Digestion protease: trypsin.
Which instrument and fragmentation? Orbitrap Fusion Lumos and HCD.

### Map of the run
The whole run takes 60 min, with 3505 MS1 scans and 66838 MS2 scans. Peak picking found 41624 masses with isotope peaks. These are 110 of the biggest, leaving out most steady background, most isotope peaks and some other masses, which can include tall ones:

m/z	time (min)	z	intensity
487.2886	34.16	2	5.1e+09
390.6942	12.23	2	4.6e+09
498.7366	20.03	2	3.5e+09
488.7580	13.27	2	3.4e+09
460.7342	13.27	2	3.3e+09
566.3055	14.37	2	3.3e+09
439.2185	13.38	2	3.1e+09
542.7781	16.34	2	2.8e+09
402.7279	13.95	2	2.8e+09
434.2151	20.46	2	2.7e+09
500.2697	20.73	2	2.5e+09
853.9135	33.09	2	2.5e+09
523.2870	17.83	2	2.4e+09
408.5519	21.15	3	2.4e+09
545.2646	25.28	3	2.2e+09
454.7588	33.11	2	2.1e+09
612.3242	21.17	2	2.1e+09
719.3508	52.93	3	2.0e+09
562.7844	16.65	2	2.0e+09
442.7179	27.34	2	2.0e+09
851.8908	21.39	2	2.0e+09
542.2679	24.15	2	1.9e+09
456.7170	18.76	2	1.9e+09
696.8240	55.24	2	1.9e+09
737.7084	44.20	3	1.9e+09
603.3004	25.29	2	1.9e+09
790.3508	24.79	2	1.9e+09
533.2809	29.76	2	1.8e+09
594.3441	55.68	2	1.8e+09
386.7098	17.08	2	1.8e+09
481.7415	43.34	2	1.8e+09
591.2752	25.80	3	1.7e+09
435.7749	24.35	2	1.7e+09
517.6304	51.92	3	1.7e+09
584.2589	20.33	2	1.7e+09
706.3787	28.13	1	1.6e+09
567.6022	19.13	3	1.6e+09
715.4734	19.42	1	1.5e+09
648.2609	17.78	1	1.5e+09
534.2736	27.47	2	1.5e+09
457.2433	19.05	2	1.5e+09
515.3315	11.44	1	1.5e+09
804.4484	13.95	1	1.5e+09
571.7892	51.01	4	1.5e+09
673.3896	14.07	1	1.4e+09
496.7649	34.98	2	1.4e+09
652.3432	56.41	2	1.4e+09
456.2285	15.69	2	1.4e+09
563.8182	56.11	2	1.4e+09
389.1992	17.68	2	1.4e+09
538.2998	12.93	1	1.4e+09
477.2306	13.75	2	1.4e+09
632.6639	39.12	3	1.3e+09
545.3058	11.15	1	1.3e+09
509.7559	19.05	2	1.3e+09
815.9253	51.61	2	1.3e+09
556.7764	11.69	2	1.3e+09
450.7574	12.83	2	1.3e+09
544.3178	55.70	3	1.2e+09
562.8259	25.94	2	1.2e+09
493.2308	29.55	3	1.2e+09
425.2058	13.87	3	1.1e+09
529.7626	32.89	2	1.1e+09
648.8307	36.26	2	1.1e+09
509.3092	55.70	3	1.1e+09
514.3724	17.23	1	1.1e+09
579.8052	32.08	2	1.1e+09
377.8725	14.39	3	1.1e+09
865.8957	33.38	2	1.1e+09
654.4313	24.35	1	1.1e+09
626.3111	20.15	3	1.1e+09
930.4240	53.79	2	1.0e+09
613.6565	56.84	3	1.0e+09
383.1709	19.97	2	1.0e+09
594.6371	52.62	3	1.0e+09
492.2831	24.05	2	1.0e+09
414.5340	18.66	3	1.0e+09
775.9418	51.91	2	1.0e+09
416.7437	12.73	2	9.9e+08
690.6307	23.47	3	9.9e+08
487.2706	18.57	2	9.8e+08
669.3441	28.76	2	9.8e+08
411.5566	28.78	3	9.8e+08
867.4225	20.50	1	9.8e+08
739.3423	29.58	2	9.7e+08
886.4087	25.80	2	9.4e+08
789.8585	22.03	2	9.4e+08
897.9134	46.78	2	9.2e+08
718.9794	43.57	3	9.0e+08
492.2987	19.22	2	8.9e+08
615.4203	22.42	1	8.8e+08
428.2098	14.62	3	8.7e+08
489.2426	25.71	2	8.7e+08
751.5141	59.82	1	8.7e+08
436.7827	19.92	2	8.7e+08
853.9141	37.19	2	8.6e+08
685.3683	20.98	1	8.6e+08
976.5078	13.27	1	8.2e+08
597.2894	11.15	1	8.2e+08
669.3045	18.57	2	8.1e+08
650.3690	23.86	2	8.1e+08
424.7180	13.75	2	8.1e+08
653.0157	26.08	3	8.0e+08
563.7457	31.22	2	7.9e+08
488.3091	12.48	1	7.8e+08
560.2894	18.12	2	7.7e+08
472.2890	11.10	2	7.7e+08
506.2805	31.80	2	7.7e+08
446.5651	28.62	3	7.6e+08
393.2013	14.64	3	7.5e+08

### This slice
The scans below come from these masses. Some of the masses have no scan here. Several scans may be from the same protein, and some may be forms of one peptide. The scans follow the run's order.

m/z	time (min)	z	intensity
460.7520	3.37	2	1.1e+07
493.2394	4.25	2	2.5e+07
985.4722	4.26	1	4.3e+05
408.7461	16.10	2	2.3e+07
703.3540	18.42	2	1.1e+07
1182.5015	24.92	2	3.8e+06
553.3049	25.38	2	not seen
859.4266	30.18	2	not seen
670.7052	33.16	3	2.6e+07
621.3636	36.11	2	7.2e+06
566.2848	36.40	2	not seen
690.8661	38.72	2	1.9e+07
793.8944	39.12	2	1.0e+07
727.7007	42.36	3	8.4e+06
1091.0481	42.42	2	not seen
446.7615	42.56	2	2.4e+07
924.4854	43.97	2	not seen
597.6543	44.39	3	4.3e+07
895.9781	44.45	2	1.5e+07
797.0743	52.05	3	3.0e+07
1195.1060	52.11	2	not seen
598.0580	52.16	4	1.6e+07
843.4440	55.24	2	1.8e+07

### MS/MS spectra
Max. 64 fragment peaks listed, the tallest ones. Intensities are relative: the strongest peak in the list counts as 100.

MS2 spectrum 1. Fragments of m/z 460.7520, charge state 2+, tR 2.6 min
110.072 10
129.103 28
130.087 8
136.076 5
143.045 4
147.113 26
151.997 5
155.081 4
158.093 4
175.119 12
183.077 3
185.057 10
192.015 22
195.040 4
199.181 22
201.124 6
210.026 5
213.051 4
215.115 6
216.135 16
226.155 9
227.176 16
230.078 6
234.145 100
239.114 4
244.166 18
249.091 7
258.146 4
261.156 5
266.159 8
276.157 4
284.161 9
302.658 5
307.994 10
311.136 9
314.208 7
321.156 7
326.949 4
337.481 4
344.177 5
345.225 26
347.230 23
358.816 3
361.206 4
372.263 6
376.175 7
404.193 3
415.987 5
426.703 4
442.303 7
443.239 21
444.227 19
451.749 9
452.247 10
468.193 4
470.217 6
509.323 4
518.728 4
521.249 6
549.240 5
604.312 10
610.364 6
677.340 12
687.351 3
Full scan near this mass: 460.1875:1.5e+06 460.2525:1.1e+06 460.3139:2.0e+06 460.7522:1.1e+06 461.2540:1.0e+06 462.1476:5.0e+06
Possible sequences: {"(-17.03)-QAQTHKPK": "99%"}
Fragment assignments:
110.072 10 = H immonium
129.103 28 = y1-H2O
130.087 8 = y1-NH3
136.076 5 = ?
143.045 4 = ?
147.113 26 = y1
151.997 5 = ?
155.081 4 = a2
158.093 4 = ?
175.119 12 = ?
183.077 3 = b2
185.057 10 = ?
192.015 22 = ?
195.040 4 = ?
199.181 22 = ?
201.124 6 = ?
210.026 5 = ?
213.051 4 = ?
215.115 6 = ?
216.135 16 = ?
226.155 9 = y2-H2O
227.176 16 = ?
230.078 6 = ?
234.145 100 = ?
239.114 4 = ?
244.166 18 = y2
249.091 7 = ?
258.146 4 = ?
261.156 5 = ?
266.159 8 = ?
276.157 4 = ?
284.161 9 = ?
302.658 5 = ?
307.994 10 = ?
311.136 9 = b3
314.208 7 = ?
321.156 7 = ?
326.949 4 = ?
337.481 4 = ?
344.177 5 = ?
345.225 26 = ?
347.230 23 = ?
358.816 3 = ?
361.206 4 = y6-NH3²⁺
372.263 6 = y3
376.175 7 = ?
404.193 3 = ?
415.987 5 = ?
426.703 4 = ?
442.303 7 = ?
443.239 21 = ?
444.227 19 = ?
451.749 9 = prec-H2O²⁺
452.247 10 = prec-H2O²⁺ 13C
468.193 4 = ?
470.217 6 = ?
509.323 4 = y4
518.728 4 = ?
521.249 6 = a5
549.240 5 = b5
604.312 10 = ?
610.364 6 = y5
677.340 12 = b6
687.351 3 = ?

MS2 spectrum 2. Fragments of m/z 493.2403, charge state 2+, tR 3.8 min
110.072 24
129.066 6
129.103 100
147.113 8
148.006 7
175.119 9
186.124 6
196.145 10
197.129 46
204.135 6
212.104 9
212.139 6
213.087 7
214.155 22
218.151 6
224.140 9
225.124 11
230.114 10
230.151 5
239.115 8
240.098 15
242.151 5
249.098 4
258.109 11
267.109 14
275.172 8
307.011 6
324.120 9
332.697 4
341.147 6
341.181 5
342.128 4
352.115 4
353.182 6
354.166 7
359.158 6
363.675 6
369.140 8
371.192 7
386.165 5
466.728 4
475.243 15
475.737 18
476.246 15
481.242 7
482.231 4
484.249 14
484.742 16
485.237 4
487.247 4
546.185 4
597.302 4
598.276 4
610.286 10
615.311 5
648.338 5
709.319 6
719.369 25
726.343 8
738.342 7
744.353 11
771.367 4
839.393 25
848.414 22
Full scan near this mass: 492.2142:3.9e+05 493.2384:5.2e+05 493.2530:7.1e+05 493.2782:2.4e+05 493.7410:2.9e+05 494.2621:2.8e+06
Possible sequences: {"HEATTAAER": "99%"}
Fragment assignments:
110.072 24 = H immonium
129.066 6 = ?
129.103 100 = ?
147.113 8 = ?
148.006 7 = ?
175.119 9 = y1
186.124 6 = ?
196.145 10 = ?
197.129 46 = ?
204.135 6 = ?
212.104 9 = ?
212.139 6 = ?
213.087 7 = ?
214.155 22 = ?
218.151 6 = ?
224.140 9 = ?
225.124 11 = ?
230.114 10 = ?
230.151 5 = ?
239.115 8 = a2
240.098 15 = ?
242.151 5 = ?
249.098 4 = b2-H2O
258.109 11 = ?
267.109 14 = b2
275.172 8 = ?
307.011 6 = ?
324.120 9 = ?
332.697 4 = ?
341.147 6 = ?
341.181 5 = ?
342.128 4 = ?
352.115 4 = ?
353.182 6 = ?
354.166 7 = ?
359.158 6 = ?
363.675 6 = ?
369.140 8 = ?
371.192 7 = ?
386.165 5 = ?
466.728 4 = ?
475.243 15 = ?
475.737 18 = ?
476.246 15 = ?
481.242 7 = ?
482.231 4 = ?
484.249 14 = ?
484.742 16 = ?
485.237 4 = ?
487.247 4 = ?
546.185 4 = ?
597.302 4 = ?
598.276 4 = ?
610.286 10 = ?
615.311 5 = ?
648.338 5 = y6
709.319 6 = ?
719.369 25 = y7
726.343 8 = ?
738.342 7 = ?
744.353 11 = ?
771.367 4 = ?
839.393 25 = ?
848.414 22 = y8

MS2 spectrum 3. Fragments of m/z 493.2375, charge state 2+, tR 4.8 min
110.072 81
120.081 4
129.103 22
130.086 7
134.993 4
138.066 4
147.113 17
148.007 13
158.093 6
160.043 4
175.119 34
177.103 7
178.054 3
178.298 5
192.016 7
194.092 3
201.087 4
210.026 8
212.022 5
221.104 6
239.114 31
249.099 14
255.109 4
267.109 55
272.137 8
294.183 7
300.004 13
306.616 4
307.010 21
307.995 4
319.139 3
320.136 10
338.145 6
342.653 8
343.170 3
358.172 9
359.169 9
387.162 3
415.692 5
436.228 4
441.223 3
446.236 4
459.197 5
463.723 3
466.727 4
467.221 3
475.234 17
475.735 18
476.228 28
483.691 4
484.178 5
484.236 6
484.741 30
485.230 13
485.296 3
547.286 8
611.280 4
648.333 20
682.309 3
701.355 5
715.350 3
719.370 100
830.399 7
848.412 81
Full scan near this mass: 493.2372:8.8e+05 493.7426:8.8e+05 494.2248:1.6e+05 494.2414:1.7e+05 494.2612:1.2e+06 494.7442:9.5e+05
Same precursor as scan 2. Shared peaks include that scan's b2, y1, y6, y7 and y8.
Possible sequences: {"HEATTAAER": "99%"}
Fragment assignments:
110.072 81 = H immonium
120.081 4 = ?
129.103 22 = ?
130.086 7 = ?
134.993 4 = ?
138.066 4 = ?
147.113 17 = ?
148.007 13 = ?
158.093 6 = y1-NH3
160.043 4 = ?
175.119 34 = y1
177.103 7 = ?
178.054 3 = ?
178.298 5 = ?
192.016 7 = ?
194.092 3 = ?
201.087 4 = EA internal
210.026 8 = ?
212.022 5 = ?
221.104 6 = ?
239.114 31 = a2
249.099 14 = b2-H2O
255.109 4 = ?
267.109 55 = b2
272.137 8 = ?
294.183 7 = ?
300.004 13 = ?
306.616 4 = ?
307.010 21 = ?
307.995 4 = ?
319.139 3 = ?
320.136 10 = b3-H2O
338.145 6 = b3
342.653 8 = ?
343.170 3 = ?
358.172 9 = y3-NH3
359.169 9 = ?
387.162 3 = ?
415.692 5 = ?
436.228 4 = ?
441.223 3 = ?
446.236 4 = y4
459.197 5 = ?
463.723 3 = ?
466.727 4 = ?
467.221 3 = ?
475.234 17 = ?
475.735 18 = ?
476.228 28 = ?
483.691 4 = ?
484.178 5 = ?
484.236 6 = prec-H2O²⁺
484.741 30 = ?
485.230 13 = ?
485.296 3 = ?
547.286 8 = y5
611.280 4 = b6
648.333 20 = y6
682.309 3 = ?
701.355 5 = y7-H2O
715.350 3 = ?
719.370 100 = y7
830.399 7 = y8-H2O
848.412 81 = y8

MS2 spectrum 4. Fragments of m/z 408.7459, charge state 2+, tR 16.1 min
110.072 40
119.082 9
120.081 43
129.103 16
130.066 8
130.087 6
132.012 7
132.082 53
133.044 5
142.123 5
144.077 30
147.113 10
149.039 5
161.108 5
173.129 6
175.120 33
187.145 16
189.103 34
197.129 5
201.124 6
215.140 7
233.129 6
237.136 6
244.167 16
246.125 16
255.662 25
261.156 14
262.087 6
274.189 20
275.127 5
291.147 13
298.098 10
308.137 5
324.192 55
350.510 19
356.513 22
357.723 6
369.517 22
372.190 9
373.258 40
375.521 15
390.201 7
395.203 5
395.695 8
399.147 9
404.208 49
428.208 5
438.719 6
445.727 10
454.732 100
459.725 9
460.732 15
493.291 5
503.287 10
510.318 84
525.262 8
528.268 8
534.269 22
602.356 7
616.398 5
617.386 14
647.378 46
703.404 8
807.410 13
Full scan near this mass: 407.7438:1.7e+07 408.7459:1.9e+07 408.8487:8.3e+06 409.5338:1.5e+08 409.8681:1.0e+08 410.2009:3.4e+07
Possible sequences: {"ITVIENK": "90%"}
Fragment assignments:
110.072 40 = ?
119.082 9 = ?
120.081 43 = ?
129.103 16 = y1-H2O
130.066 8 = ?
130.087 6 = y1-NH3
132.012 7 = ?
132.082 53 = ?
133.044 5 = ?
142.123 5 = ?
144.077 30 = ?
147.113 10 = y1
149.039 5 = ?
161.108 5 = ?
173.129 6 = ?
175.120 33 = ?
187.145 16 = a2
189.103 34 = ?
197.129 5 = b2-H2O
201.124 6 = ?
215.140 7 = b2
233.129 6 = ?
237.136 6 = ?
244.167 16 = ?
246.125 16 = ?
255.662 25 = ?
261.156 14 = y2
262.087 6 = ?
274.189 20 = ?
275.127 5 = ?
291.147 13 = ?
298.098 10 = ?
308.137 5 = ?
324.192 55 = ?
350.510 19 = ?
356.513 22 = ?
357.723 6 = ?
369.517 22 = ?
372.190 9 = y3-H2O
373.258 40 = ?
375.521 15 = ?
390.201 7 = y3
395.203 5 = ?
395.695 8 = ?
399.147 9 = ?
404.208 49 = ?
428.208 5 = ?
438.719 6 = ?
445.727 10 = ?
454.732 100 = ?
459.725 9 = ?
460.732 15 = ?
493.291 5 = ?
503.287 10 = y4
510.318 84 = ?
525.262 8 = ?
528.268 8 = ?
534.269 22 = ?
602.356 7 = y5
616.398 5 = ?
617.386 14 = ?
647.378 46 = ?
703.404 8 = y6
807.410 13 = ?

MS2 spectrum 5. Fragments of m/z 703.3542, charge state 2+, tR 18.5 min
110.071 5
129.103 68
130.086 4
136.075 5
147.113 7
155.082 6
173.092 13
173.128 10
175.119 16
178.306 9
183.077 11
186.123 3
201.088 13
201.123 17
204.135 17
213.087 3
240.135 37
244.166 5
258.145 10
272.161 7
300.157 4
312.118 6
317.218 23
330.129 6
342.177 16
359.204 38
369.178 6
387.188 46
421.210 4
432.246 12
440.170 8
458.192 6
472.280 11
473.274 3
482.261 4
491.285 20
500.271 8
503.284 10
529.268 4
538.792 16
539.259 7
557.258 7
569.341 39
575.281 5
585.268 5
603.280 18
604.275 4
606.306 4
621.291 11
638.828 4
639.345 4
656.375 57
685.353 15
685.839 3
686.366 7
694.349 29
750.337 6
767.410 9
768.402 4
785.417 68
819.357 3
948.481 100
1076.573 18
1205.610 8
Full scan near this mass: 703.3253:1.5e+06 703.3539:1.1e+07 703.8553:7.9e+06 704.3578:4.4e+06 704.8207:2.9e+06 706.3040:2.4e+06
Possible sequences: {"EAEKYESPIPSR": "99%"}
Fragment assignments:
110.071 5 = ?
129.103 68 = ?
130.086 4 = ?
136.075 5 = Y immonium
147.113 7 = ?
155.082 6 = ?
173.092 13 = a2
173.128 10 = ?
175.119 16 = y1
178.306 9 = ?
183.077 11 = b2-H2O
186.123 3 = ?
201.088 13 = b2
201.123 17 = ?
204.135 17 = ?
213.087 3 = ?
240.135 37 = EK-H2O internal
244.166 5 = ?
258.145 10 = EK internal
272.161 7 = ?
300.157 4 = ?
312.118 6 = b3-H2O
317.218 23 = ?
330.129 6 = b3
342.177 16 = y3-NH3
359.204 38 = y3
369.178 6 = ?
387.188 46 = ?
421.210 4 = EKY internal
432.246 12 = ?
440.170 8 = ?
458.192 6 = ?
472.280 11 = ?
473.274 3 = ?
482.261 4 = ?
491.285 20 = ?
500.271 8 = ?
503.284 10 = ?
529.268 4 = ?
538.792 16 = y9²⁺
539.259 7 = ?
557.258 7 = ?
569.341 39 = y5
575.281 5 = ?
585.268 5 = ?
603.280 18 = b5-H2O
604.275 4 = ?
606.306 4 = ?
621.291 11 = b5
638.828 4 = y11²⁺
639.345 4 = y6-NH3
656.375 57 = y6
685.353 15 = ?
685.839 3 = ?
686.366 7 = ?
694.349 29 = prec-H2O²⁺
750.337 6 = b6
767.410 9 = y7-H2O
768.402 4 = ?
785.417 68 = y7
819.357 3 = b7-H2O
948.481 100 = y8
1076.573 18 = y9
1205.610 8 = y10

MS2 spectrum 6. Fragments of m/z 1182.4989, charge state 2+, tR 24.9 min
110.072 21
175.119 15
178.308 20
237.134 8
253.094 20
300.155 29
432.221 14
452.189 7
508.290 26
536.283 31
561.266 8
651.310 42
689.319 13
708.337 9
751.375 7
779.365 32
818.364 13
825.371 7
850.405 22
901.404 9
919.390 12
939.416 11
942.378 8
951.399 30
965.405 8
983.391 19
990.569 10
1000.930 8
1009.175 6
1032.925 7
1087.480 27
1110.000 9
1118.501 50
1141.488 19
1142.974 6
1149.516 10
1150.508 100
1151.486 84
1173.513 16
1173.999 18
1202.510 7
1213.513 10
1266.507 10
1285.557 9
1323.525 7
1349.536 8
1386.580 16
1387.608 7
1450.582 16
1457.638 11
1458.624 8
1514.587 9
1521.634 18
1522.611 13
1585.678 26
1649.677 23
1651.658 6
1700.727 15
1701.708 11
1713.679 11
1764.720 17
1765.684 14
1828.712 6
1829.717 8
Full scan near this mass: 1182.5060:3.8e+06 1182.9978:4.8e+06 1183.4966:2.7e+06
Possible sequences: {"IGEVHDGAATM(+15.99)DWM(+15.99)EQEQER": "99%"}
Fragment assignments:
110.072 21 = H immonium
175.119 15 = y1
178.308 20 = ?
237.134 8 = VH internal
253.094 20 = HD internal
300.155 29 = b3
432.221 14 = y3
452.189 7 = ?
508.290 26 = a5
536.283 31 = b5
561.266 8 = y4
651.310 42 = b6
689.319 13 = y5
708.337 9 = b7
751.375 7 = a8
779.365 32 = b8
818.364 13 = y6
825.371 7 = ?
850.405 22 = b9
901.404 9 = y7-CH4SO
919.390 12 = ?
939.416 11 = ?
942.378 8 = ?
951.399 30 = ?
965.405 8 = y7
983.391 19 = y16²⁺
990.569 10 = ?
1000.930 8 = y17-CH4SO²⁺
1009.175 6 = ?
1032.925 7 = y17²⁺
1087.480 27 = y8-CH4SO
1110.000 9 = ?
1118.501 50 = ?
1141.488 19 = ?
1142.974 6 = ?
1149.516 10 = b12-CH4SO
1150.508 100 = ?
1151.486 84 = y8
1173.513 16 = ?
1173.999 18 = ?
1202.510 7 = y9-CH4SO
1213.513 10 = b12
1266.507 10 = y9
1285.557 9 = ?
1323.525 7 = ?
1349.536 8 = y10-CH4SO
1386.580 16 = ?
1387.608 7 = ?
1450.582 16 = ?
1457.638 11 = ?
1458.624 8 = ?
1514.587 9 = y11
1521.634 18 = y12-CH4SO
1522.611 13 = ?
1585.678 26 = ?
1649.677 23 = y14-CH4SO
1651.658 6 = ?
1700.727 15 = ?
1701.708 11 = ?
1713.679 11 = y14
1764.720 17 = y15-CH4SO
1765.684 14 = ?
1828.712 6 = y15
1829.717 8 = y15 13C

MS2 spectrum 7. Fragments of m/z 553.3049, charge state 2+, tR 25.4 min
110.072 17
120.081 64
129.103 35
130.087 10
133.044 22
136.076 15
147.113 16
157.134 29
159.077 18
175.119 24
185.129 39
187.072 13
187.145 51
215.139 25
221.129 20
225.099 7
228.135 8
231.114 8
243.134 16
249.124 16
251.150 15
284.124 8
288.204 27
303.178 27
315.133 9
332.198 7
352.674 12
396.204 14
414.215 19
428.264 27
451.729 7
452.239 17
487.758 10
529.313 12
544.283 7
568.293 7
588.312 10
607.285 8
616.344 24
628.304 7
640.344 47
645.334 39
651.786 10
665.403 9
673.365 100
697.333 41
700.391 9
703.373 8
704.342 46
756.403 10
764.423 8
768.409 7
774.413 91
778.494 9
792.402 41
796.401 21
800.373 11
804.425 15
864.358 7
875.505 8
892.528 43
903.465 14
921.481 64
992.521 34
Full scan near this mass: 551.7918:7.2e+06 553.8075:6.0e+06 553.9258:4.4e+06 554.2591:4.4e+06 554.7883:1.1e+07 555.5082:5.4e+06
Possible sequences: {"IAFTGSTPVGR": "99%"}
Fragment assignments:
110.072 17 = ?
120.081 64 = F immonium
129.103 35 = ?
130.087 10 = ?
133.044 22 = ?
136.076 15 = ?
147.113 16 = ?
157.134 29 = a2
159.077 18 = ?
175.119 24 = y1
185.129 39 = b2
187.072 13 = ?
187.145 51 = ?
215.139 25 = ?
221.129 20 = ?
225.099 7 = ?
228.135 8 = ?
231.114 8 = ?
243.134 16 = ?
249.124 16 = ?
251.150 15 = ?
284.124 8 = ?
288.204 27 = ?
303.178 27 = ?
315.133 9 = ?
332.198 7 = b3
352.674 12 = ?
396.204 14 = ?
414.215 19 = ?
428.264 27 = y4
451.729 7 = ?
452.239 17 = y9-H2O²⁺
487.758 10 = y10-H2O²⁺
529.313 12 = y5
544.283 7 = ?
568.293 7 = ?
588.312 10 = ?
607.285 8 = ?
616.344 24 = y6
628.304 7 = ?
640.344 47 = ?
645.334 39 = ?
651.786 10 = ?
665.403 9 = ?
673.365 100 = y7
697.333 41 = ?
700.391 9 = ?
703.373 8 = ?
704.342 46 = ?
756.403 10 = y8-H2O
764.423 8 = ?
768.409 7 = ?
774.413 91 = y8
778.494 9 = ?
792.402 41 = ?
796.401 21 = ?
800.373 11 = ?
804.425 15 = ?
864.358 7 = ?
875.505 8 = ?
892.528 43 = ?
903.465 14 = y9-H2O
921.481 64 = y9
992.521 34 = y10

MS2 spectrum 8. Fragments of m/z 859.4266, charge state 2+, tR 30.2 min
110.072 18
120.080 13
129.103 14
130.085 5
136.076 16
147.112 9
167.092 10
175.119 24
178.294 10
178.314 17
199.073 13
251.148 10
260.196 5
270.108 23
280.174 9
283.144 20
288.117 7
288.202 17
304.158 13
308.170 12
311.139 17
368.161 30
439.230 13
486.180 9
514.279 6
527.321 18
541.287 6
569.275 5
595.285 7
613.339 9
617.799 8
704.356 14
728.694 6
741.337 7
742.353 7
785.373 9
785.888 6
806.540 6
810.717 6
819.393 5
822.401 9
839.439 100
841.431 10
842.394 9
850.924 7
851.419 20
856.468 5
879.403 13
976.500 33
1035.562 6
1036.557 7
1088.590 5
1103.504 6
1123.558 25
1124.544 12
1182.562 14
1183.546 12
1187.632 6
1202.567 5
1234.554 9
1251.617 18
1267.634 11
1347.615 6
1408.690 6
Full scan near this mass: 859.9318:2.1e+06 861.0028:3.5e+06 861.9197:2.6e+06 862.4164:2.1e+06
Possible sequences: {"FYGVQFHPEVTHTR": "99%"}
Fragment assignments:
110.072 18 = H immonium
120.080 13 = F immonium
129.103 14 = ?
130.085 5 = ?
136.076 16 = Y immonium
147.112 9 = ?
167.092 10 = ?
175.119 24 = y1
178.294 10 = ?
178.314 17 = ?
199.073 13 = ?
251.148 10 = ?
260.196 5 = ?
270.108 23 = ?
280.174 9 = ?
283.144 20 = a2
288.117 7 = ?
288.202 17 = ?
304.158 13 = ?
308.170 12 = ?
311.139 17 = b2
368.161 30 = b3
439.230 13 = VTHT internal
486.180 9 = ?
514.279 6 = y4
527.321 18 = ?
541.287 6 = ?
569.275 5 = ?
595.285 7 = b5
613.339 9 = y5
617.799 8 = y10-NH3²⁺
704.356 14 = y12²⁺
728.694 6 = ?
741.337 7 = ?
742.353 7 = b6
785.373 9 = ?
785.888 6 = y13²⁺
806.540 6 = ?
810.717 6 = ?
819.393 5 = ?
822.401 9 = y7-NH3
839.439 100 = y7
841.431 10 = ?
842.394 9 = ?
850.924 7 = prec-NH3²⁺
851.419 20 = a7
856.468 5 = ?
879.403 13 = b7
976.500 33 = y8
1035.562 6 = ?
1036.557 7 = ?
1088.590 5 = ?
1103.504 6 = ?
1123.558 25 = y9
1124.544 12 = ?
1182.562 14 = ?
1183.546 12 = ?
1187.632 6 = ?
1202.567 5 = ?
1234.554 9 = ?
1251.617 18 = y10
1267.634 11 = ?
1347.615 6 = ?
1408.690 6 = ?

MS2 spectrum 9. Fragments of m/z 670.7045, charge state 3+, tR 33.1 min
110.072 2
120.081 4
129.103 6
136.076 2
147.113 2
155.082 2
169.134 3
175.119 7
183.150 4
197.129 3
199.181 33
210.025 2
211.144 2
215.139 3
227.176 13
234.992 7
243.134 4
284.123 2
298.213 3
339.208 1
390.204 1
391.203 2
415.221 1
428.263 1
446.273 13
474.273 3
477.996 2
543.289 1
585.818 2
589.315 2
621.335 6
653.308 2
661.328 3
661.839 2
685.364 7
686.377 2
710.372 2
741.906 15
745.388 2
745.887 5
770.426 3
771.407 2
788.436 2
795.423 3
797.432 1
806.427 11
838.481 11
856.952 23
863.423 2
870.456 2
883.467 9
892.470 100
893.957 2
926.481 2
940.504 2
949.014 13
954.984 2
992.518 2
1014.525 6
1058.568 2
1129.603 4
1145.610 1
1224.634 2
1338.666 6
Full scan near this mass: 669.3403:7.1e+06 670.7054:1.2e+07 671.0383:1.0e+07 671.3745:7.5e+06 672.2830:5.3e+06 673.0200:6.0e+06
Possible sequences: {"IIATELQARPEQVDSAIR": "99%"}
Fragment assignments:
110.072 2 = ?
120.081 4 = ?
129.103 6 = ?
136.076 2 = ?
147.113 2 = ?
155.082 2 = ?
169.134 3 = ?
175.119 7 = y1
183.150 4 = ?
197.129 3 = ?
199.181 33 = a2
210.025 2 = ?
211.144 2 = ?
215.139 3 = EL-CO internal
227.176 13 = b2
234.992 7 = ?
243.134 4 = EL internal
284.123 2 = ?
298.213 3 = b3
339.208 1 = ?
390.204 1 = ?
391.203 2 = ?
415.221 1 = IATE internal
428.263 1 = y4-H2O
446.273 13 = y4
474.273 3 = ?
477.996 2 = ?
543.289 1 = y5-H2O
585.818 2 = y10²⁺
589.315 2 = ?
621.335 6 = y11²⁺
653.308 2 = ?
661.328 3 = ?
661.839 2 = ?
685.364 7 = y12²⁺
686.377 2 = ?
710.372 2 = ?
741.906 15 = y13²⁺
745.388 2 = ?
745.887 5 = ?
770.426 3 = ?
771.407 2 = y7-NH3
788.436 2 = y7
795.423 3 = ?
797.432 1 = ?
806.427 11 = y14²⁺
838.481 11 = ?
856.952 23 = y15²⁺
863.423 2 = ?
870.456 2 = ?
883.467 9 = y16-H2O²⁺
892.470 100 = y16²⁺
893.957 2 = ?
926.481 2 = ?
940.504 2 = y17-NH3²⁺
949.014 13 = y17²⁺
954.984 2 = ?
992.518 2 = ?
1014.525 6 = y9
1058.568 2 = ?
1129.603 4 = ?
1145.610 1 = ?
1224.634 2 = y11-NH3
1338.666 6 = ?

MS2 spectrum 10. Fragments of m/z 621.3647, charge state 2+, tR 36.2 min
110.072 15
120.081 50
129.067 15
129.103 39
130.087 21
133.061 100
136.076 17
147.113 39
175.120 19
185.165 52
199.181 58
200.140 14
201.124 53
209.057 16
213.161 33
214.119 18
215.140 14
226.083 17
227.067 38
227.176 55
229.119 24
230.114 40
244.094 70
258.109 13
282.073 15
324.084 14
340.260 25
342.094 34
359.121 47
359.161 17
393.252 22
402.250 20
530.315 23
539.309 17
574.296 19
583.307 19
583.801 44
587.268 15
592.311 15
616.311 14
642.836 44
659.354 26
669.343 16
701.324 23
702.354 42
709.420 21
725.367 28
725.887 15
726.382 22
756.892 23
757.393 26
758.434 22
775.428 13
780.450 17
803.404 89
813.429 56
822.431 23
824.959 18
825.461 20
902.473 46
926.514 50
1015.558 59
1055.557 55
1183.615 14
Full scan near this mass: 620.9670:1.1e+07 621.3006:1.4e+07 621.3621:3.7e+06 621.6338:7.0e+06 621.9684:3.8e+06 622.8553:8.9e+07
Possible sequences: {"IILVTGAGDGIGR": "99%"}
Fragment assignments:
110.072 15 = ?
120.081 50 = ?
129.067 15 = ?
129.103 39 = ?
130.087 21 = ?
133.061 100 = ?
136.076 17 = ?
147.113 39 = ?
175.120 19 = y1
185.165 52 = ?
199.181 58 = a2
200.140 14 = ?
201.124 53 = ?
209.057 16 = ?
213.161 33 = ?
214.119 18 = ?
215.140 14 = ?
226.083 17 = ?
227.067 38 = ?
227.176 55 = b2
229.119 24 = ?
230.114 40 = TGA internal
244.094 70 = AGD internal
258.109 13 = ?
282.073 15 = ?
324.084 14 = ?
340.260 25 = b3
342.094 34 = ?
359.121 47 = ?
359.161 17 = ?
393.252 22 = ?
402.250 20 = y4
530.315 23 = ?
539.309 17 = ?
574.296 19 = y6
583.307 19 = ?
583.801 44 = ?
587.268 15 = ?
592.311 15 = ?
616.311 14 = ?
642.836 44 = ?
659.354 26 = ?
669.343 16 = ?
701.324 23 = ?
702.354 42 = y8
709.420 21 = ?
725.367 28 = ?
725.887 15 = ?
726.382 22 = ?
756.892 23 = ?
757.393 26 = ?
758.434 22 = ?
775.428 13 = ?
780.450 17 = ?
803.404 89 = y9
813.429 56 = ?
822.431 23 = ?
824.959 18 = ?
825.461 20 = ?
902.473 46 = y10
926.514 50 = ?
1015.558 59 = y11
1055.557 55 = ?
1183.615 14 = ?

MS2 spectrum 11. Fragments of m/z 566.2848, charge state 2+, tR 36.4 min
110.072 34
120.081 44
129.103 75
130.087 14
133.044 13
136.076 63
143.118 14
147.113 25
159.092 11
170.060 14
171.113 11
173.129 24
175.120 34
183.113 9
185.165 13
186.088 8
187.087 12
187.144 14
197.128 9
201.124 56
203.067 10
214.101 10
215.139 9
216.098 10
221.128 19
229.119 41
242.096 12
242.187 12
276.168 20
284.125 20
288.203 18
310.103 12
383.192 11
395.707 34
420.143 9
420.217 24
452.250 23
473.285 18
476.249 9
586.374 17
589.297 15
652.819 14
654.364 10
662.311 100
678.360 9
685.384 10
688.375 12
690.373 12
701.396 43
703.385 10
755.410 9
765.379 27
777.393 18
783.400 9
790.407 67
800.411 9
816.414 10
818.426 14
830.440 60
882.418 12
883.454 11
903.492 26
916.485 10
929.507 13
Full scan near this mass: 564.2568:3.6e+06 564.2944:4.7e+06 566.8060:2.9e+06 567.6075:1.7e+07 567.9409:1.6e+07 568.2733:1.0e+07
Possible sequences: {"DSVEDIANLR": "99%"}
Fragment assignments:
110.072 34 = ?
120.081 44 = ?
129.103 75 = ?
130.087 14 = ?
133.044 13 = ?
136.076 63 = ?
143.118 14 = ?
147.113 25 = ?
159.092 11 = ?
170.060 14 = ?
171.113 11 = ?
173.129 24 = ?
175.120 34 = y1
183.113 9 = ?
185.165 13 = ?
186.088 8 = ?
187.087 12 = ?
187.144 14 = ?
197.128 9 = ?
201.124 56 = ?
203.067 10 = b2
214.101 10 = ?
215.139 9 = ?
216.098 10 = ?
221.128 19 = ?
229.119 41 = ?
242.096 12 = ?
242.187 12 = ?
276.168 20 = ?
284.125 20 = b3-H2O
288.203 18 = y2
310.103 12 = ?
383.192 11 = ?
395.707 34 = ?
420.143 9 = ?
420.217 24 = ?
452.250 23 = ?
473.285 18 = y4
476.249 9 = ?
586.374 17 = y5
589.297 15 = ?
652.819 14 = ?
654.364 10 = ?
662.311 100 = ?
678.360 9 = ?
685.384 10 = ?
688.375 12 = ?
690.373 12 = ?
701.396 43 = y6
703.385 10 = ?
755.410 9 = ?
765.379 27 = ?
777.393 18 = ?
783.400 9 = ?
790.407 67 = ?
800.411 9 = ?
816.414 10 = ?
818.426 14 = ?
830.440 60 = y7
882.418 12 = ?
883.454 11 = ?
903.492 26 = ?
916.485 10 = ?
929.507 13 = y8

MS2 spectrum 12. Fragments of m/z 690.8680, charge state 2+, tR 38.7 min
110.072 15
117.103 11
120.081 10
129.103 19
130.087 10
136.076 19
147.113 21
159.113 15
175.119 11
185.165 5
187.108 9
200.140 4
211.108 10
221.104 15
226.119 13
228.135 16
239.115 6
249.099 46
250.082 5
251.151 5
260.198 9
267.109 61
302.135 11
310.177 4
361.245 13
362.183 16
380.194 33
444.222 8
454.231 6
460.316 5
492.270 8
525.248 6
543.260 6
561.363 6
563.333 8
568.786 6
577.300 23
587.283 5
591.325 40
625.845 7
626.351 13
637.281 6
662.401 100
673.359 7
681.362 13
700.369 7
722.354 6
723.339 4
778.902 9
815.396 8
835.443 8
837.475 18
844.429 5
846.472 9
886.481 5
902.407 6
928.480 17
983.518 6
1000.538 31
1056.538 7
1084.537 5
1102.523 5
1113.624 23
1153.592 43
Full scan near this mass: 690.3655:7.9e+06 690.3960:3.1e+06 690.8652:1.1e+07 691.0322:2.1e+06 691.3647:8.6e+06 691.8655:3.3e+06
Possible sequences: {"VQPQLDLNYYK": "90%"}
Fragment assignments:
110.072 15 = ?
117.103 11 = ?
120.081 10 = ?
129.103 19 = y1-H2O
130.087 10 = y1-NH3
136.076 19 = Y immonium
147.113 21 = y1
159.113 15 = ?
175.119 11 = ?
185.165 5 = ?
187.108 9 = ?
200.140 4 = a2
211.108 10 = b2-NH3
221.104 15 = ?
226.119 13 = ?
228.135 16 = b2
239.115 6 = ?
249.099 46 = ?
250.082 5 = ?
251.151 5 = ?
260.198 9 = ?
267.109 61 = ?
302.135 11 = ?
310.177 4 = y2
361.245 13 = ?
362.183 16 = ?
380.194 33 = ?
444.222 8 = ?
454.231 6 = PQLD internal
460.316 5 = ?
492.270 8 = ?
525.248 6 = ?
543.260 6 = ?
561.363 6 = ?
563.333 8 = ?
568.786 6 = y9-NH3²⁺
577.300 23 = y9²⁺
587.283 5 = y4
591.325 40 = ?
625.845 7 = ?
626.351 13 = ?
637.281 6 = ?
662.401 100 = ?
673.359 7 = ?
681.362 13 = b6
700.369 7 = y5
722.354 6 = ?
723.339 4 = ?
778.902 9 = ?
815.396 8 = y6
835.443 8 = ?
837.475 18 = ?
844.429 5 = ?
846.472 9 = ?
886.481 5 = ?
902.407 6 = ?
928.480 17 = y7
983.518 6 = ?
1000.538 31 = ?
1056.538 7 = y8
1084.537 5 = ?
1102.523 5 = ?
1113.624 23 = ?
1153.592 43 = y9
Apparently also in the isolation window: EHLYFETVTIK, charge 2, m/z 690.36; its peaks: 260.198 y2, 267.109 b2, 361.245 y3, 380.194 b3, 460.316 y4, 543.260 b4, 561.363 y5, 837.475 y7, 1000.538 y8, 1113.624 y9

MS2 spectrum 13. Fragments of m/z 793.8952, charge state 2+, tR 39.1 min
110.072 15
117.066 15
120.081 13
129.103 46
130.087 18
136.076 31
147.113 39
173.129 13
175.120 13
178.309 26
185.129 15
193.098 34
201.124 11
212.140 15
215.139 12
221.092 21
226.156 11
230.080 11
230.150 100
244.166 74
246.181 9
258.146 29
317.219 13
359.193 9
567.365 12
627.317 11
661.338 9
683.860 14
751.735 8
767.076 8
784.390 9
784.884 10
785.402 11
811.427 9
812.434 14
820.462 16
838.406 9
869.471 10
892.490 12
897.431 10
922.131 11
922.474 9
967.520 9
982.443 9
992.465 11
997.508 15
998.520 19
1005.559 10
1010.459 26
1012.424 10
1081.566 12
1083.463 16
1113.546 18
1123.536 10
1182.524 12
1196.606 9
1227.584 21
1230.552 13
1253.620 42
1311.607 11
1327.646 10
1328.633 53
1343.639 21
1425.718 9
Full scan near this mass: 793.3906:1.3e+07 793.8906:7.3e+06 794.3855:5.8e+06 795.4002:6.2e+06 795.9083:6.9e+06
Possible sequences: {"GYIGDNFGDKYLPK": "99%"}
Fragment assignments:
110.072 15 = ?
117.066 15 = ?
120.081 13 = F immonium
129.103 46 = y1-H2O
130.087 18 = y1-NH3
136.076 31 = Y immonium
147.113 39 = y1
173.129 13 = ?
175.120 13 = ?
178.309 26 = ?
185.129 15 = ?
193.098 34 = a2
201.124 11 = ?
212.140 15 = ?
215.139 12 = ?
221.092 21 = b2
226.156 11 = y2-H2O
230.080 11 = ?
230.150 100 = ?
244.166 74 = y2
246.181 9 = ?
258.146 29 = ?
317.219 13 = ?
359.193 9 = ?
567.365 12 = ?
627.317 11 = y11²⁺
661.338 9 = ?
683.860 14 = y12²⁺
751.735 8 = ?
767.076 8 = ?
784.390 9 = ?
784.884 10 = prec-H2O²⁺
785.402 11 = ?
811.427 9 = ?
812.434 14 = ?
820.462 16 = y7
838.406 9 = ?
869.471 10 = ?
892.490 12 = ?
897.431 10 = ?
922.131 11 = ?
922.474 9 = ?
967.520 9 = y8
982.443 9 = ?
992.465 11 = ?
997.508 15 = ?
998.520 19 = ?
1005.559 10 = ?
1010.459 26 = ?
1012.424 10 = ?
1081.566 12 = y9
1083.463 16 = ?
1113.546 18 = ?
1123.536 10 = ?
1182.524 12 = ?
1196.606 9 = y10
1227.584 21 = ?
1230.552 13 = b11
1253.620 42 = y11
1311.607 11 = ?
1327.646 10 = ?
1328.633 53 = ?
1343.639 21 = b12
1425.718 9 = ?

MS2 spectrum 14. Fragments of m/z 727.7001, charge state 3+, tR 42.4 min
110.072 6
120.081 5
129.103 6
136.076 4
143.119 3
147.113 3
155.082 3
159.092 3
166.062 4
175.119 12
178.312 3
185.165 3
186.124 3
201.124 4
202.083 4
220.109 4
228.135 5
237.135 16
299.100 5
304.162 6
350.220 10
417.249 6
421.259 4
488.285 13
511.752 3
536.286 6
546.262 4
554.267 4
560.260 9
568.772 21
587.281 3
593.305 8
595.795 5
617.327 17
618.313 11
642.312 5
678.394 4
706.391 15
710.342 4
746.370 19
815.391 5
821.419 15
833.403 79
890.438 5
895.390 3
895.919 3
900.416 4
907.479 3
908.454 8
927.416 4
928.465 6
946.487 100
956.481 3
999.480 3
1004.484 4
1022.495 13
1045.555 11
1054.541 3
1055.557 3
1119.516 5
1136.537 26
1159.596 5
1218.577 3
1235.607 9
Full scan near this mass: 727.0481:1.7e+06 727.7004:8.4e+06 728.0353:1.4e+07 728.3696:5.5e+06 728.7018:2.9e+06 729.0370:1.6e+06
Possible sequences: {"VHLADGLDSNNVLSEEAIER": "99%"}
Fragment assignments:
110.072 6 = H immonium
120.081 5 = ?
129.103 6 = ?
136.076 4 = ?
143.119 3 = ?
147.113 3 = ?
155.082 3 = ?
159.092 3 = ?
166.062 4 = ?
175.119 12 = y1
178.312 3 = ?
185.165 3 = ?
186.124 3 = ?
201.124 4 = LS internal
202.083 4 = SN internal
220.109 4 = ?
228.135 5 = ?
237.135 16 = b2
299.100 5 = ?
304.162 6 = y2
350.220 10 = b3
417.249 6 = y3
421.259 4 = b4
488.285 13 = y4
511.752 3 = b10²⁺
536.286 6 = b5
546.262 4 = ?
554.267 4 = ?
560.260 9 = b11-NH3²⁺
568.772 21 = b11²⁺
587.281 3 = ?
593.305 8 = b6
595.795 5 = ?
617.327 17 = y5
618.313 11 = b12²⁺
642.312 5 = ?
678.394 4 = a7
706.391 15 = b7
710.342 4 = ?
746.370 19 = y6
815.391 5 = y7-H2O
821.419 15 = b8
833.403 79 = y7
890.438 5 = b9-H2O
895.390 3 = ?
895.919 3 = ?
900.416 4 = ?
907.479 3 = ?
908.454 8 = b9
927.416 4 = ?
928.465 6 = ?
946.487 100 = y8
956.481 3 = ?
999.480 3 = ?
1004.484 4 = b10-H2O
1022.495 13 = b10
1045.555 11 = y9
1054.541 3 = ?
1055.557 3 = ?
1119.516 5 = b11-NH3
1136.537 26 = b11
1159.596 5 = y10
1218.577 3 = b12-NH3
1235.607 9 = b12

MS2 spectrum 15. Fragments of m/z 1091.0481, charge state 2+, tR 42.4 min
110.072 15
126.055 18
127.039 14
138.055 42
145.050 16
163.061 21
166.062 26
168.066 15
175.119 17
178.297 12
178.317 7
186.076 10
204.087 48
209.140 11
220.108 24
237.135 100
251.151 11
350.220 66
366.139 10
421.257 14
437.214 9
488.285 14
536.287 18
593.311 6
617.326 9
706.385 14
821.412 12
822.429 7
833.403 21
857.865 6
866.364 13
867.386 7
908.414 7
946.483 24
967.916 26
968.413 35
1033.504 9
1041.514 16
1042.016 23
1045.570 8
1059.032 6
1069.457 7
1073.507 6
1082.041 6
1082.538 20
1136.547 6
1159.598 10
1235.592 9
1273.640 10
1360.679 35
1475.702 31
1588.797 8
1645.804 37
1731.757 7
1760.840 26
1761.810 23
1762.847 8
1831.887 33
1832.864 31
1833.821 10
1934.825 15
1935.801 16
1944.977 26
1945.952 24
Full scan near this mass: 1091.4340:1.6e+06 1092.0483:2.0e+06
The same neutral mass as scan 14, in a different charge state and at about the same time. The peaks in common include that scan's b12, y1, y4, y5, y7, y8, y9 and y10.
Possible sequences: {"VHLADGLDSNNVLSEEAIER": "99%"}
Fragment assignments:
110.072 15 = H immonium
126.055 18 = ?
127.039 14 = ?
138.055 42 = ?
145.050 16 = ?
163.061 21 = ?
166.062 26 = ?
168.066 15 = ?
175.119 17 = y1
178.297 12 = ?
178.317 7 = ?
186.076 10 = ?
204.087 48 = ?
209.140 11 = a2
220.108 24 = ?
237.135 100 = b2
251.151 11 = HL internal
350.220 66 = b3
366.139 10 = ?
421.257 14 = b4
437.214 9 = HLAD internal
488.285 14 = y4
536.287 18 = b5
593.311 6 = b6
617.326 9 = y5
706.385 14 = b7
821.412 12 = b8
822.429 7 = ?
833.403 21 = y7
857.865 6 = ?
866.364 13 = ?
867.386 7 = ?
908.414 7 = ?
946.483 24 = y8
967.916 26 = ?
968.413 35 = ?
1033.504 9 = ?
1041.514 16 = y19²⁺
1042.016 23 = y19²⁺ 13C
1045.570 8 = y9
1059.032 6 = ?
1069.457 7 = ?
1073.507 6 = ?
1082.041 6 = prec-H2O²⁺
1082.538 20 = prec-NH3²⁺
1136.547 6 = b11
1159.598 10 = y10
1235.592 9 = b12
1273.640 10 = y11
1360.679 35 = y12
1475.702 31 = y13
1588.797 8 = y14
1645.804 37 = y15
1731.757 7 = ?
1760.840 26 = y16
1761.810 23 = ?
1762.847 8 = ?
1831.887 33 = y17
1832.864 31 = ?
1833.821 10 = ?
1934.825 15 = ?
1935.801 16 = ?
1944.977 26 = y18
1945.952 24 = ?

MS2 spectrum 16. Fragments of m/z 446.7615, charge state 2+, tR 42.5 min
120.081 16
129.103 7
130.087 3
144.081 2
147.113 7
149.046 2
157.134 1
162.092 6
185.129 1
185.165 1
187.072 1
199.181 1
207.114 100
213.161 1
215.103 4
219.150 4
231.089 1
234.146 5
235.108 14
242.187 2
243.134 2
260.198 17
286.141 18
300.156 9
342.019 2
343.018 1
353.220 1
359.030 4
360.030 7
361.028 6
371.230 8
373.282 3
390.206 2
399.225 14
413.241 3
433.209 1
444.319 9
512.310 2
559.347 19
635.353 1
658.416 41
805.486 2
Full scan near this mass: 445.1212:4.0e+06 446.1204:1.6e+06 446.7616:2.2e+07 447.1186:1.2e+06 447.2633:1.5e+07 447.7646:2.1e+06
Possible sequences: {"SFVDAIIK": "99%"}
Fragment assignments:
120.081 16 = F immonium
129.103 7 = y1-H2O
130.087 3 = y1-NH3
144.081 2 = ?
147.113 7 = y1
149.046 2 = ?
157.134 1 = AI-CO internal
162.092 6 = ?
185.129 1 = AI internal
185.165 1 = ?
187.072 1 = DA internal
199.181 1 = ?
207.114 100 = a2
213.161 1 = ?
215.103 4 = VD internal
219.150 4 = ?
231.089 1 = ?
234.146 5 = ?
235.108 14 = b2
242.187 2 = y2-H2O
243.134 2 = ?
260.198 17 = y2
286.141 18 = VDA internal
300.156 9 = DAI internal
342.019 2 = ?
343.018 1 = ?
353.220 1 = ?
359.030 4 = ?
360.030 7 = ?
361.028 6 = ?
371.230 8 = ?
373.282 3 = y3
390.206 2 = ?
399.225 14 = VDAI internal
413.241 3 = DAII internal
433.209 1 = FVDA internal
444.319 9 = y4
512.310 2 = ?
559.347 19 = y5
635.353 1 = ?
658.416 41 = y6
805.486 2 = y7

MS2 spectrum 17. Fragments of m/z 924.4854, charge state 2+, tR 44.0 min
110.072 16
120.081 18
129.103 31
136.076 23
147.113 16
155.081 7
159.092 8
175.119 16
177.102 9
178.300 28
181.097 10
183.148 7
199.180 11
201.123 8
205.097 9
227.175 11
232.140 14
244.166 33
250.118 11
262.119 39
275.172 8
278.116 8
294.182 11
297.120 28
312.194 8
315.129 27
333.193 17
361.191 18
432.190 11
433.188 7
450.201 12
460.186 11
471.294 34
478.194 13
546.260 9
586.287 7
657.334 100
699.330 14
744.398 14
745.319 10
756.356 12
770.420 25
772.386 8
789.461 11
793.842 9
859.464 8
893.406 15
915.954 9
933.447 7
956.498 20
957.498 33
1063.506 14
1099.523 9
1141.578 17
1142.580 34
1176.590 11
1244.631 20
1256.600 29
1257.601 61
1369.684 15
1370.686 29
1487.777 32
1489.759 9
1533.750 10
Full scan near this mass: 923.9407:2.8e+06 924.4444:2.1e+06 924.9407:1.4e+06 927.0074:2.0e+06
Possible sequences: {"GFGVPTLIAVH(+57.02)PENDPK": "60%", "GFGVPTLIAVHPEND(+57.02)PK": "5%", "GFGVPTLIAVHPE(+57.02)NDPK": "5%"}
The site of the modification is ambiguous.
Fragment assignments, assuming the first:
110.072 16 = H immonium
120.081 18 = F immonium
129.103 31 = y1-H2O
136.076 23 = ?
147.113 16 = y1
155.081 7 = ?
159.092 8 = ?
175.119 16 = ?
177.102 9 = a2
178.300 28 = ?
181.097 10 = ?
183.148 7 = ?
199.180 11 = ?
201.123 8 = ?
205.097 9 = b2
227.175 11 = ?
232.140 14 = ?
244.166 33 = y2
250.118 11 = ?
262.119 39 = b3
275.172 8 = ?
278.116 8 = ?
294.182 11 = PTL-H2O internal
297.120 28 = ?
312.194 8 = PTL internal
315.129 27 = ?
333.193 17 = a4
361.191 18 = b4
432.190 11 = ?
433.188 7 = ?
450.201 12 = ?
460.186 11 = ?
471.294 34 = ?
478.194 13 = ?
546.260 9 = ?
586.287 7 = ?
657.334 100 = ?
699.330 14 = y6
744.398 14 = y13²⁺
745.319 10 = ?
756.356 12 = ?
770.420 25 = ?
772.386 8 = ?
789.461 11 = ?
793.842 9 = ?
859.464 8 = ?
893.406 15 = y7
915.954 9 = ?
933.447 7 = ?
956.498 20 = ?
957.498 33 = ?
1063.506 14 = y9
1099.523 9 = ?
1141.578 17 = ?
1142.580 34 = ?
1176.590 11 = y10
1244.631 20 = ?
1256.600 29 = ?
1257.601 61 = ?
1369.684 15 = ?
1370.686 29 = ?
1487.777 32 = y13
1489.759 9 = b14
1533.750 10 = ?

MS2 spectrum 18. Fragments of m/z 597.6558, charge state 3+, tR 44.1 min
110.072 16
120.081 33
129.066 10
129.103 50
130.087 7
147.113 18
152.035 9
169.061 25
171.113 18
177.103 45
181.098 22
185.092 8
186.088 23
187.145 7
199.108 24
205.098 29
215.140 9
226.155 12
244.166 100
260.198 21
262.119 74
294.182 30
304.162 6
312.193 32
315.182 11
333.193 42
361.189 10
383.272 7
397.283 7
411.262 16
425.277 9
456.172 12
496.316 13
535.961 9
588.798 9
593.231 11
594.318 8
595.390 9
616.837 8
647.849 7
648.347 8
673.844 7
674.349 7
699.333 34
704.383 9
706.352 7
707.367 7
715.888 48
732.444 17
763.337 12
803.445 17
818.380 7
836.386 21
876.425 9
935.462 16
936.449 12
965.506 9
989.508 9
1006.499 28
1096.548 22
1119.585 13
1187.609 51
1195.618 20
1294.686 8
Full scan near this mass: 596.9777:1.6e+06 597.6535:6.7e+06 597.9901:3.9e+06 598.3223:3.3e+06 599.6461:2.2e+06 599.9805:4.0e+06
Possible sequences: {"GFGVPTLIAVHPENDPK": "99%"}
Fragment assignments:
110.072 16 = H immonium
120.081 33 = F immonium
129.066 10 = ?
129.103 50 = y1-H2O
130.087 7 = y1-NH3
147.113 18 = y1
152.035 9 = ?
169.061 25 = ?
171.113 18 = AV internal
177.103 45 = a2
181.098 22 = PT-H2O internal
185.092 8 = ?
186.088 23 = ?
187.145 7 = TL-CO internal
199.108 24 = PT internal
205.098 29 = b2
215.140 9 = TL internal
226.155 12 = y2-H2O
244.166 100 = y2
260.198 21 = ?
262.119 74 = b3
294.182 30 = PTL-H2O internal
304.162 6 = ?
312.193 32 = PTL internal
315.182 11 = ?
333.193 42 = a4
361.189 10 = b4
383.272 7 = ?
397.283 7 = LIAV internal
411.262 16 = VPTL internal
425.277 9 = PTLI internal
456.172 12 = PEND internal
496.316 13 = PTLIA internal
535.961 9 = ?
588.798 9 = ?
593.231 11 = ?
594.318 8 = ?
595.390 9 = ?
616.837 8 = y11²⁺
647.849 7 = ?
648.347 8 = ?
673.844 7 = ?
674.349 7 = ?
699.333 34 = y6
704.383 9 = ?
706.352 7 = ?
707.367 7 = ?
715.888 48 = y13²⁺
732.444 17 = ?
763.337 12 = ?
803.445 17 = ?
818.380 7 = y7-H2O
836.386 21 = y7
876.425 9 = ?
935.462 16 = y8
936.449 12 = ?
965.506 9 = ?
989.508 9 = ?
1006.499 28 = y9
1096.548 22 = ?
1119.585 13 = y10
1187.609 51 = ?
1195.618 20 = ?
1294.686 8 = ?

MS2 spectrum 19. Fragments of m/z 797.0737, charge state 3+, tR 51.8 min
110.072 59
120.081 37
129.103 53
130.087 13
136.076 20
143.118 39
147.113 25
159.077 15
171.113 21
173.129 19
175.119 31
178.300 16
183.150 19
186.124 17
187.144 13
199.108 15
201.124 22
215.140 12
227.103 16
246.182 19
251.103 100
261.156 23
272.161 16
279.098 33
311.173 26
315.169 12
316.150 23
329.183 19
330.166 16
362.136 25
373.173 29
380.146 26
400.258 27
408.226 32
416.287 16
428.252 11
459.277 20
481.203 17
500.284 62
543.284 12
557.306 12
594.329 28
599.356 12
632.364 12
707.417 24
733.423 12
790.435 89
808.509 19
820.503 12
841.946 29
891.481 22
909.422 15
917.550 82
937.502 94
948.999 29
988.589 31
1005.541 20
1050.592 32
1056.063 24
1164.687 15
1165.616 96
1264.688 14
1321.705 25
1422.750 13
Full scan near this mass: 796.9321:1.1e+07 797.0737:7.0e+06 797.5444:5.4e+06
Possible sequences: {"DYTLDVHDEQGKAPLLSVFGGK": "99%"}
Fragment assignments:
110.072 59 = H immonium
120.081 37 = F immonium
129.103 53 = y1-H2O
130.087 13 = y1-NH3
136.076 20 = Y immonium
143.118 39 = ?
147.113 25 = y1
159.077 15 = ?
171.113 21 = ?
173.129 19 = ?
175.119 31 = ?
178.300 16 = ?
183.150 19 = ?
186.124 17 = y2-H2O
187.144 13 = ?
199.108 15 = ?
201.124 22 = ?
215.140 12 = ?
227.103 16 = ?
246.182 19 = ?
251.103 100 = a2
261.156 23 = y3
272.161 16 = ?
279.098 33 = b2
311.173 26 = ?
315.169 12 = ?
316.150 23 = ?
329.183 19 = ?
330.166 16 = TLD internal
362.136 25 = b3-H2O
373.173 29 = ?
380.146 26 = b3
400.258 27 = ?
408.226 32 = y4
416.287 16 = ?
428.252 11 = ?
459.277 20 = y9²⁺
481.203 17 = VHDE internal
500.284 62 = ?
543.284 12 = ?
557.306 12 = ?
594.329 28 = y6
599.356 12 = ?
632.364 12 = ?
707.417 24 = y7
733.423 12 = ?
790.435 89 = ?
808.509 19 = ?
820.503 12 = y8
841.946 29 = y16²⁺
891.481 22 = y17²⁺
909.422 15 = ?
917.550 82 = y9
937.502 94 = ?
948.999 29 = y18²⁺
988.589 31 = y10
1005.541 20 = y19²⁺
1050.592 32 = ?
1056.063 24 = y20²⁺
1164.687 15 = ?
1165.616 96 = ?
1264.688 14 = ?
1321.705 25 = ?
1422.750 13 = ?

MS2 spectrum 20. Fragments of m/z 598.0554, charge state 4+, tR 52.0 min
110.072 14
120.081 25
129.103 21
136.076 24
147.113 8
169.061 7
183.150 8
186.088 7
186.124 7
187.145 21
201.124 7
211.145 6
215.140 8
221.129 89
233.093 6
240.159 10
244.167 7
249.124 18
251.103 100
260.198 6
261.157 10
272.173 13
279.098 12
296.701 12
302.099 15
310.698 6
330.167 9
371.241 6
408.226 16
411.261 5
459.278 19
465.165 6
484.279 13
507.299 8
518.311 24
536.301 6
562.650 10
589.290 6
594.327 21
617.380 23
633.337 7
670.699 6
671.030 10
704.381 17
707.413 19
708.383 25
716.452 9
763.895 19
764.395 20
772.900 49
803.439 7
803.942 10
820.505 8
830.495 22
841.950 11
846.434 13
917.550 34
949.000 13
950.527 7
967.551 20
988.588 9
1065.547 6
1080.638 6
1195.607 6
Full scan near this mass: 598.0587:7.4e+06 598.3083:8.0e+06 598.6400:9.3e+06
The same neutral mass as scan 19, at another charge and at about the same time. Shared peaks include scan 19's y6, y7, y8, y9, y9²⁺, y10, y16²⁺ and y18²⁺.
Possible sequences: {"DYTLDVHDEQGKAPLLSVFGGK": "99%"}
Fragment assignments:
110.072 14 = H immonium
120.081 25 = F immonium
129.103 21 = y1-H2O
136.076 24 = Y immonium
147.113 8 = y1
169.061 7 = ?
183.150 8 = ?
186.088 7 = ?
186.124 7 = y2-H2O
187.145 21 = ?
201.124 7 = ?
211.145 6 = ?
215.140 8 = ?
221.129 89 = ?
233.093 6 = ?
240.159 10 = ?
244.167 7 = ?
249.124 18 = ?
251.103 100 = a2
260.198 6 = ?
261.157 10 = y3
272.173 13 = ?
279.098 12 = b2
296.701 12 = ?
302.099 15 = ?
310.698 6 = ?
330.167 9 = TLD internal
371.241 6 = ?
408.226 16 = y4
411.261 5 = PLLS internal
459.278 19 = y9²⁺
465.165 6 = ?
484.279 13 = ?
507.299 8 = y5
518.311 24 = ?
536.301 6 = ?
562.650 10 = ?
589.290 6 = ?
594.327 21 = y6
617.380 23 = ?
633.337 7 = ?
670.699 6 = y19³⁺
671.030 10 = y19³⁺ 13C
704.381 17 = y20³⁺
707.413 19 = y7
708.383 25 = ?
716.452 9 = ?
763.895 19 = ?
764.395 20 = ?
772.900 49 = ?
803.439 7 = ?
803.942 10 = ?
820.505 8 = y8
830.495 22 = ?
841.950 11 = y16²⁺
846.434 13 = ?
917.550 34 = y9
949.000 13 = y18²⁺
950.527 7 = ?
967.551 20 = ?
988.588 9 = y10
1065.547 6 = ?
1080.638 6 = ?
1195.607 6 = ?

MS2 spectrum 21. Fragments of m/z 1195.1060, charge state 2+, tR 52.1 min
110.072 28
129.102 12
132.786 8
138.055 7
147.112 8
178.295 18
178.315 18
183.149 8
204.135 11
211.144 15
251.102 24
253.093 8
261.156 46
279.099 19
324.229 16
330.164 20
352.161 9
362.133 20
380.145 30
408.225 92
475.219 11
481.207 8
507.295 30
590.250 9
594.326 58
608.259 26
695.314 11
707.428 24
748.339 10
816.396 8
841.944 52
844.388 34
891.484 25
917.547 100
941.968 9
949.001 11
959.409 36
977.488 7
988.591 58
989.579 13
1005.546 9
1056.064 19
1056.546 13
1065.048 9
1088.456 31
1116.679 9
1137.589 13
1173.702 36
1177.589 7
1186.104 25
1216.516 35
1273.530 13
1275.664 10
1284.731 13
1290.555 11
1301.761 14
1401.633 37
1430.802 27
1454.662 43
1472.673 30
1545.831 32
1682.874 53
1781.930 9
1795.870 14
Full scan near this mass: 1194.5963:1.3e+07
Same neutral mass as scan 19, at another charge and at about the same time. Shared peaks include scan 19's y6, y9, y10, y16²⁺, y17²⁺, y18²⁺, y19²⁺ and y20²⁺.
Possible sequences: {"DYTLDVHDEQGKAPLLSVFGGK": "99%"}
Fragment assignments:
110.072 28 = H immonium
129.102 12 = y1-H2O
132.786 8 = ?
138.055 7 = ?
147.112 8 = y1
178.295 18 = ?
178.315 18 = ?
183.149 8 = PL-CO internal
204.135 11 = y2
211.144 15 = PL internal
251.102 24 = a2
253.093 8 = HD internal
261.156 46 = y3
279.099 19 = b2
324.229 16 = PLL internal
330.164 20 = TLD internal
352.161 9 = DVH internal
362.133 20 = b3-H2O
380.145 30 = b3
408.225 92 = y4
475.219 11 = b4-H2O
481.207 8 = VHDE internal
507.295 30 = y5
590.250 9 = b5-H2O
594.326 58 = y6
608.259 26 = b5
695.314 11 = ?
707.428 24 = ?
748.339 10 = ?
816.396 8 = a7
841.944 52 = y16²⁺
844.388 34 = b7
891.484 25 = y17²⁺
917.547 100 = y9
941.968 9 = b17²⁺
949.001 11 = y18²⁺
959.409 36 = b8
977.488 7 = ?
988.591 58 = y10
989.579 13 = ?
1005.546 9 = y19²⁺
1056.064 19 = y20²⁺
1056.546 13 = ?
1065.048 9 = ?
1088.456 31 = b9
1116.679 9 = y11
1137.589 13 = y21²⁺
1173.702 36 = y12
1177.589 7 = ?
1186.104 25 = prec-H2O²⁺
1216.516 35 = b10
1273.530 13 = b11
1275.664 10 = ?
1284.731 13 = y13-NH3
1290.555 11 = ?
1301.761 14 = y13
1401.633 37 = b12
1430.802 27 = y14
1454.662 43 = b13-H2O
1472.673 30 = b13
1545.831 32 = y15
1682.874 53 = y16
1781.930 9 = ?
1795.870 14 = b16

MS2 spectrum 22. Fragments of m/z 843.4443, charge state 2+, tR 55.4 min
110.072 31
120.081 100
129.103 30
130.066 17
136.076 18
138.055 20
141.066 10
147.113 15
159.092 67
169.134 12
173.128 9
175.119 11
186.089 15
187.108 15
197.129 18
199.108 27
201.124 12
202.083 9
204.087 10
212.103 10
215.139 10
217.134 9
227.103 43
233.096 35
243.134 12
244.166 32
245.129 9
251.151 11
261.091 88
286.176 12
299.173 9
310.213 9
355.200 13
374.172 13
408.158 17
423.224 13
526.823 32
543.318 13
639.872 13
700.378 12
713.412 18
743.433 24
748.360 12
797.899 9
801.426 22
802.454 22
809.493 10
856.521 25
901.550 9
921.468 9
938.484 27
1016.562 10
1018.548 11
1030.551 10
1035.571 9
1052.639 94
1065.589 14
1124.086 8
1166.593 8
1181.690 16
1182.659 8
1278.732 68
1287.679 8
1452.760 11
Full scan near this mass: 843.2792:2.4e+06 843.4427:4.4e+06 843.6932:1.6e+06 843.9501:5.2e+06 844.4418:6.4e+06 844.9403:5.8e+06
Possible sequences: no confident match

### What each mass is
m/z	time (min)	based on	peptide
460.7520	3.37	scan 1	(-17.03)-QAQTHKPK
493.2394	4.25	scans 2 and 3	HEATTAAER
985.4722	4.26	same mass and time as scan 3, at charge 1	HEATTAAER
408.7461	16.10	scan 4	ITVIENK
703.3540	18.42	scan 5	EAEKYESPIPSR
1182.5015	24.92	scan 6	IGEVHDGAATM(+15.99)DWM(+15.99)EQEQER
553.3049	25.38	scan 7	IAFTGSTPVGR
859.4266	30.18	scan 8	FYGVQFHPEVTHTR
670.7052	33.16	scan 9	IIATELQARPEQVDSAIR
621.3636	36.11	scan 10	IILVTGAGDGIGR
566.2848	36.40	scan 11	DSVEDIANLR
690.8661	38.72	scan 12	VQPQLDLNYYK
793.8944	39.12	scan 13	GYIGDNFGDKYLPK
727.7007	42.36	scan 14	VHLADGLDSNNVLSEEAIER
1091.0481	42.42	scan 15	VHLADGLDSNNVLSEEAIER
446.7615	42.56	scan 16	SFVDAIIK
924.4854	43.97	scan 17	GFGVPTLIAVH(+57.02)PENDPK (uncertain)
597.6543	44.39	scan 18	GFGVPTLIAVHPENDPK
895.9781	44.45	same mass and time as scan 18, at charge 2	GFGVPTLIAVHPENDPK
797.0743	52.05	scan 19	DYTLDVHDEQGKAPLLSVFGGK
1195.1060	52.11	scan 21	DYTLDVHDEQGKAPLLSVFGGK
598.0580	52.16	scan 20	DYTLDVHDEQGKAPLLSVFGGK
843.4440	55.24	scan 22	unknown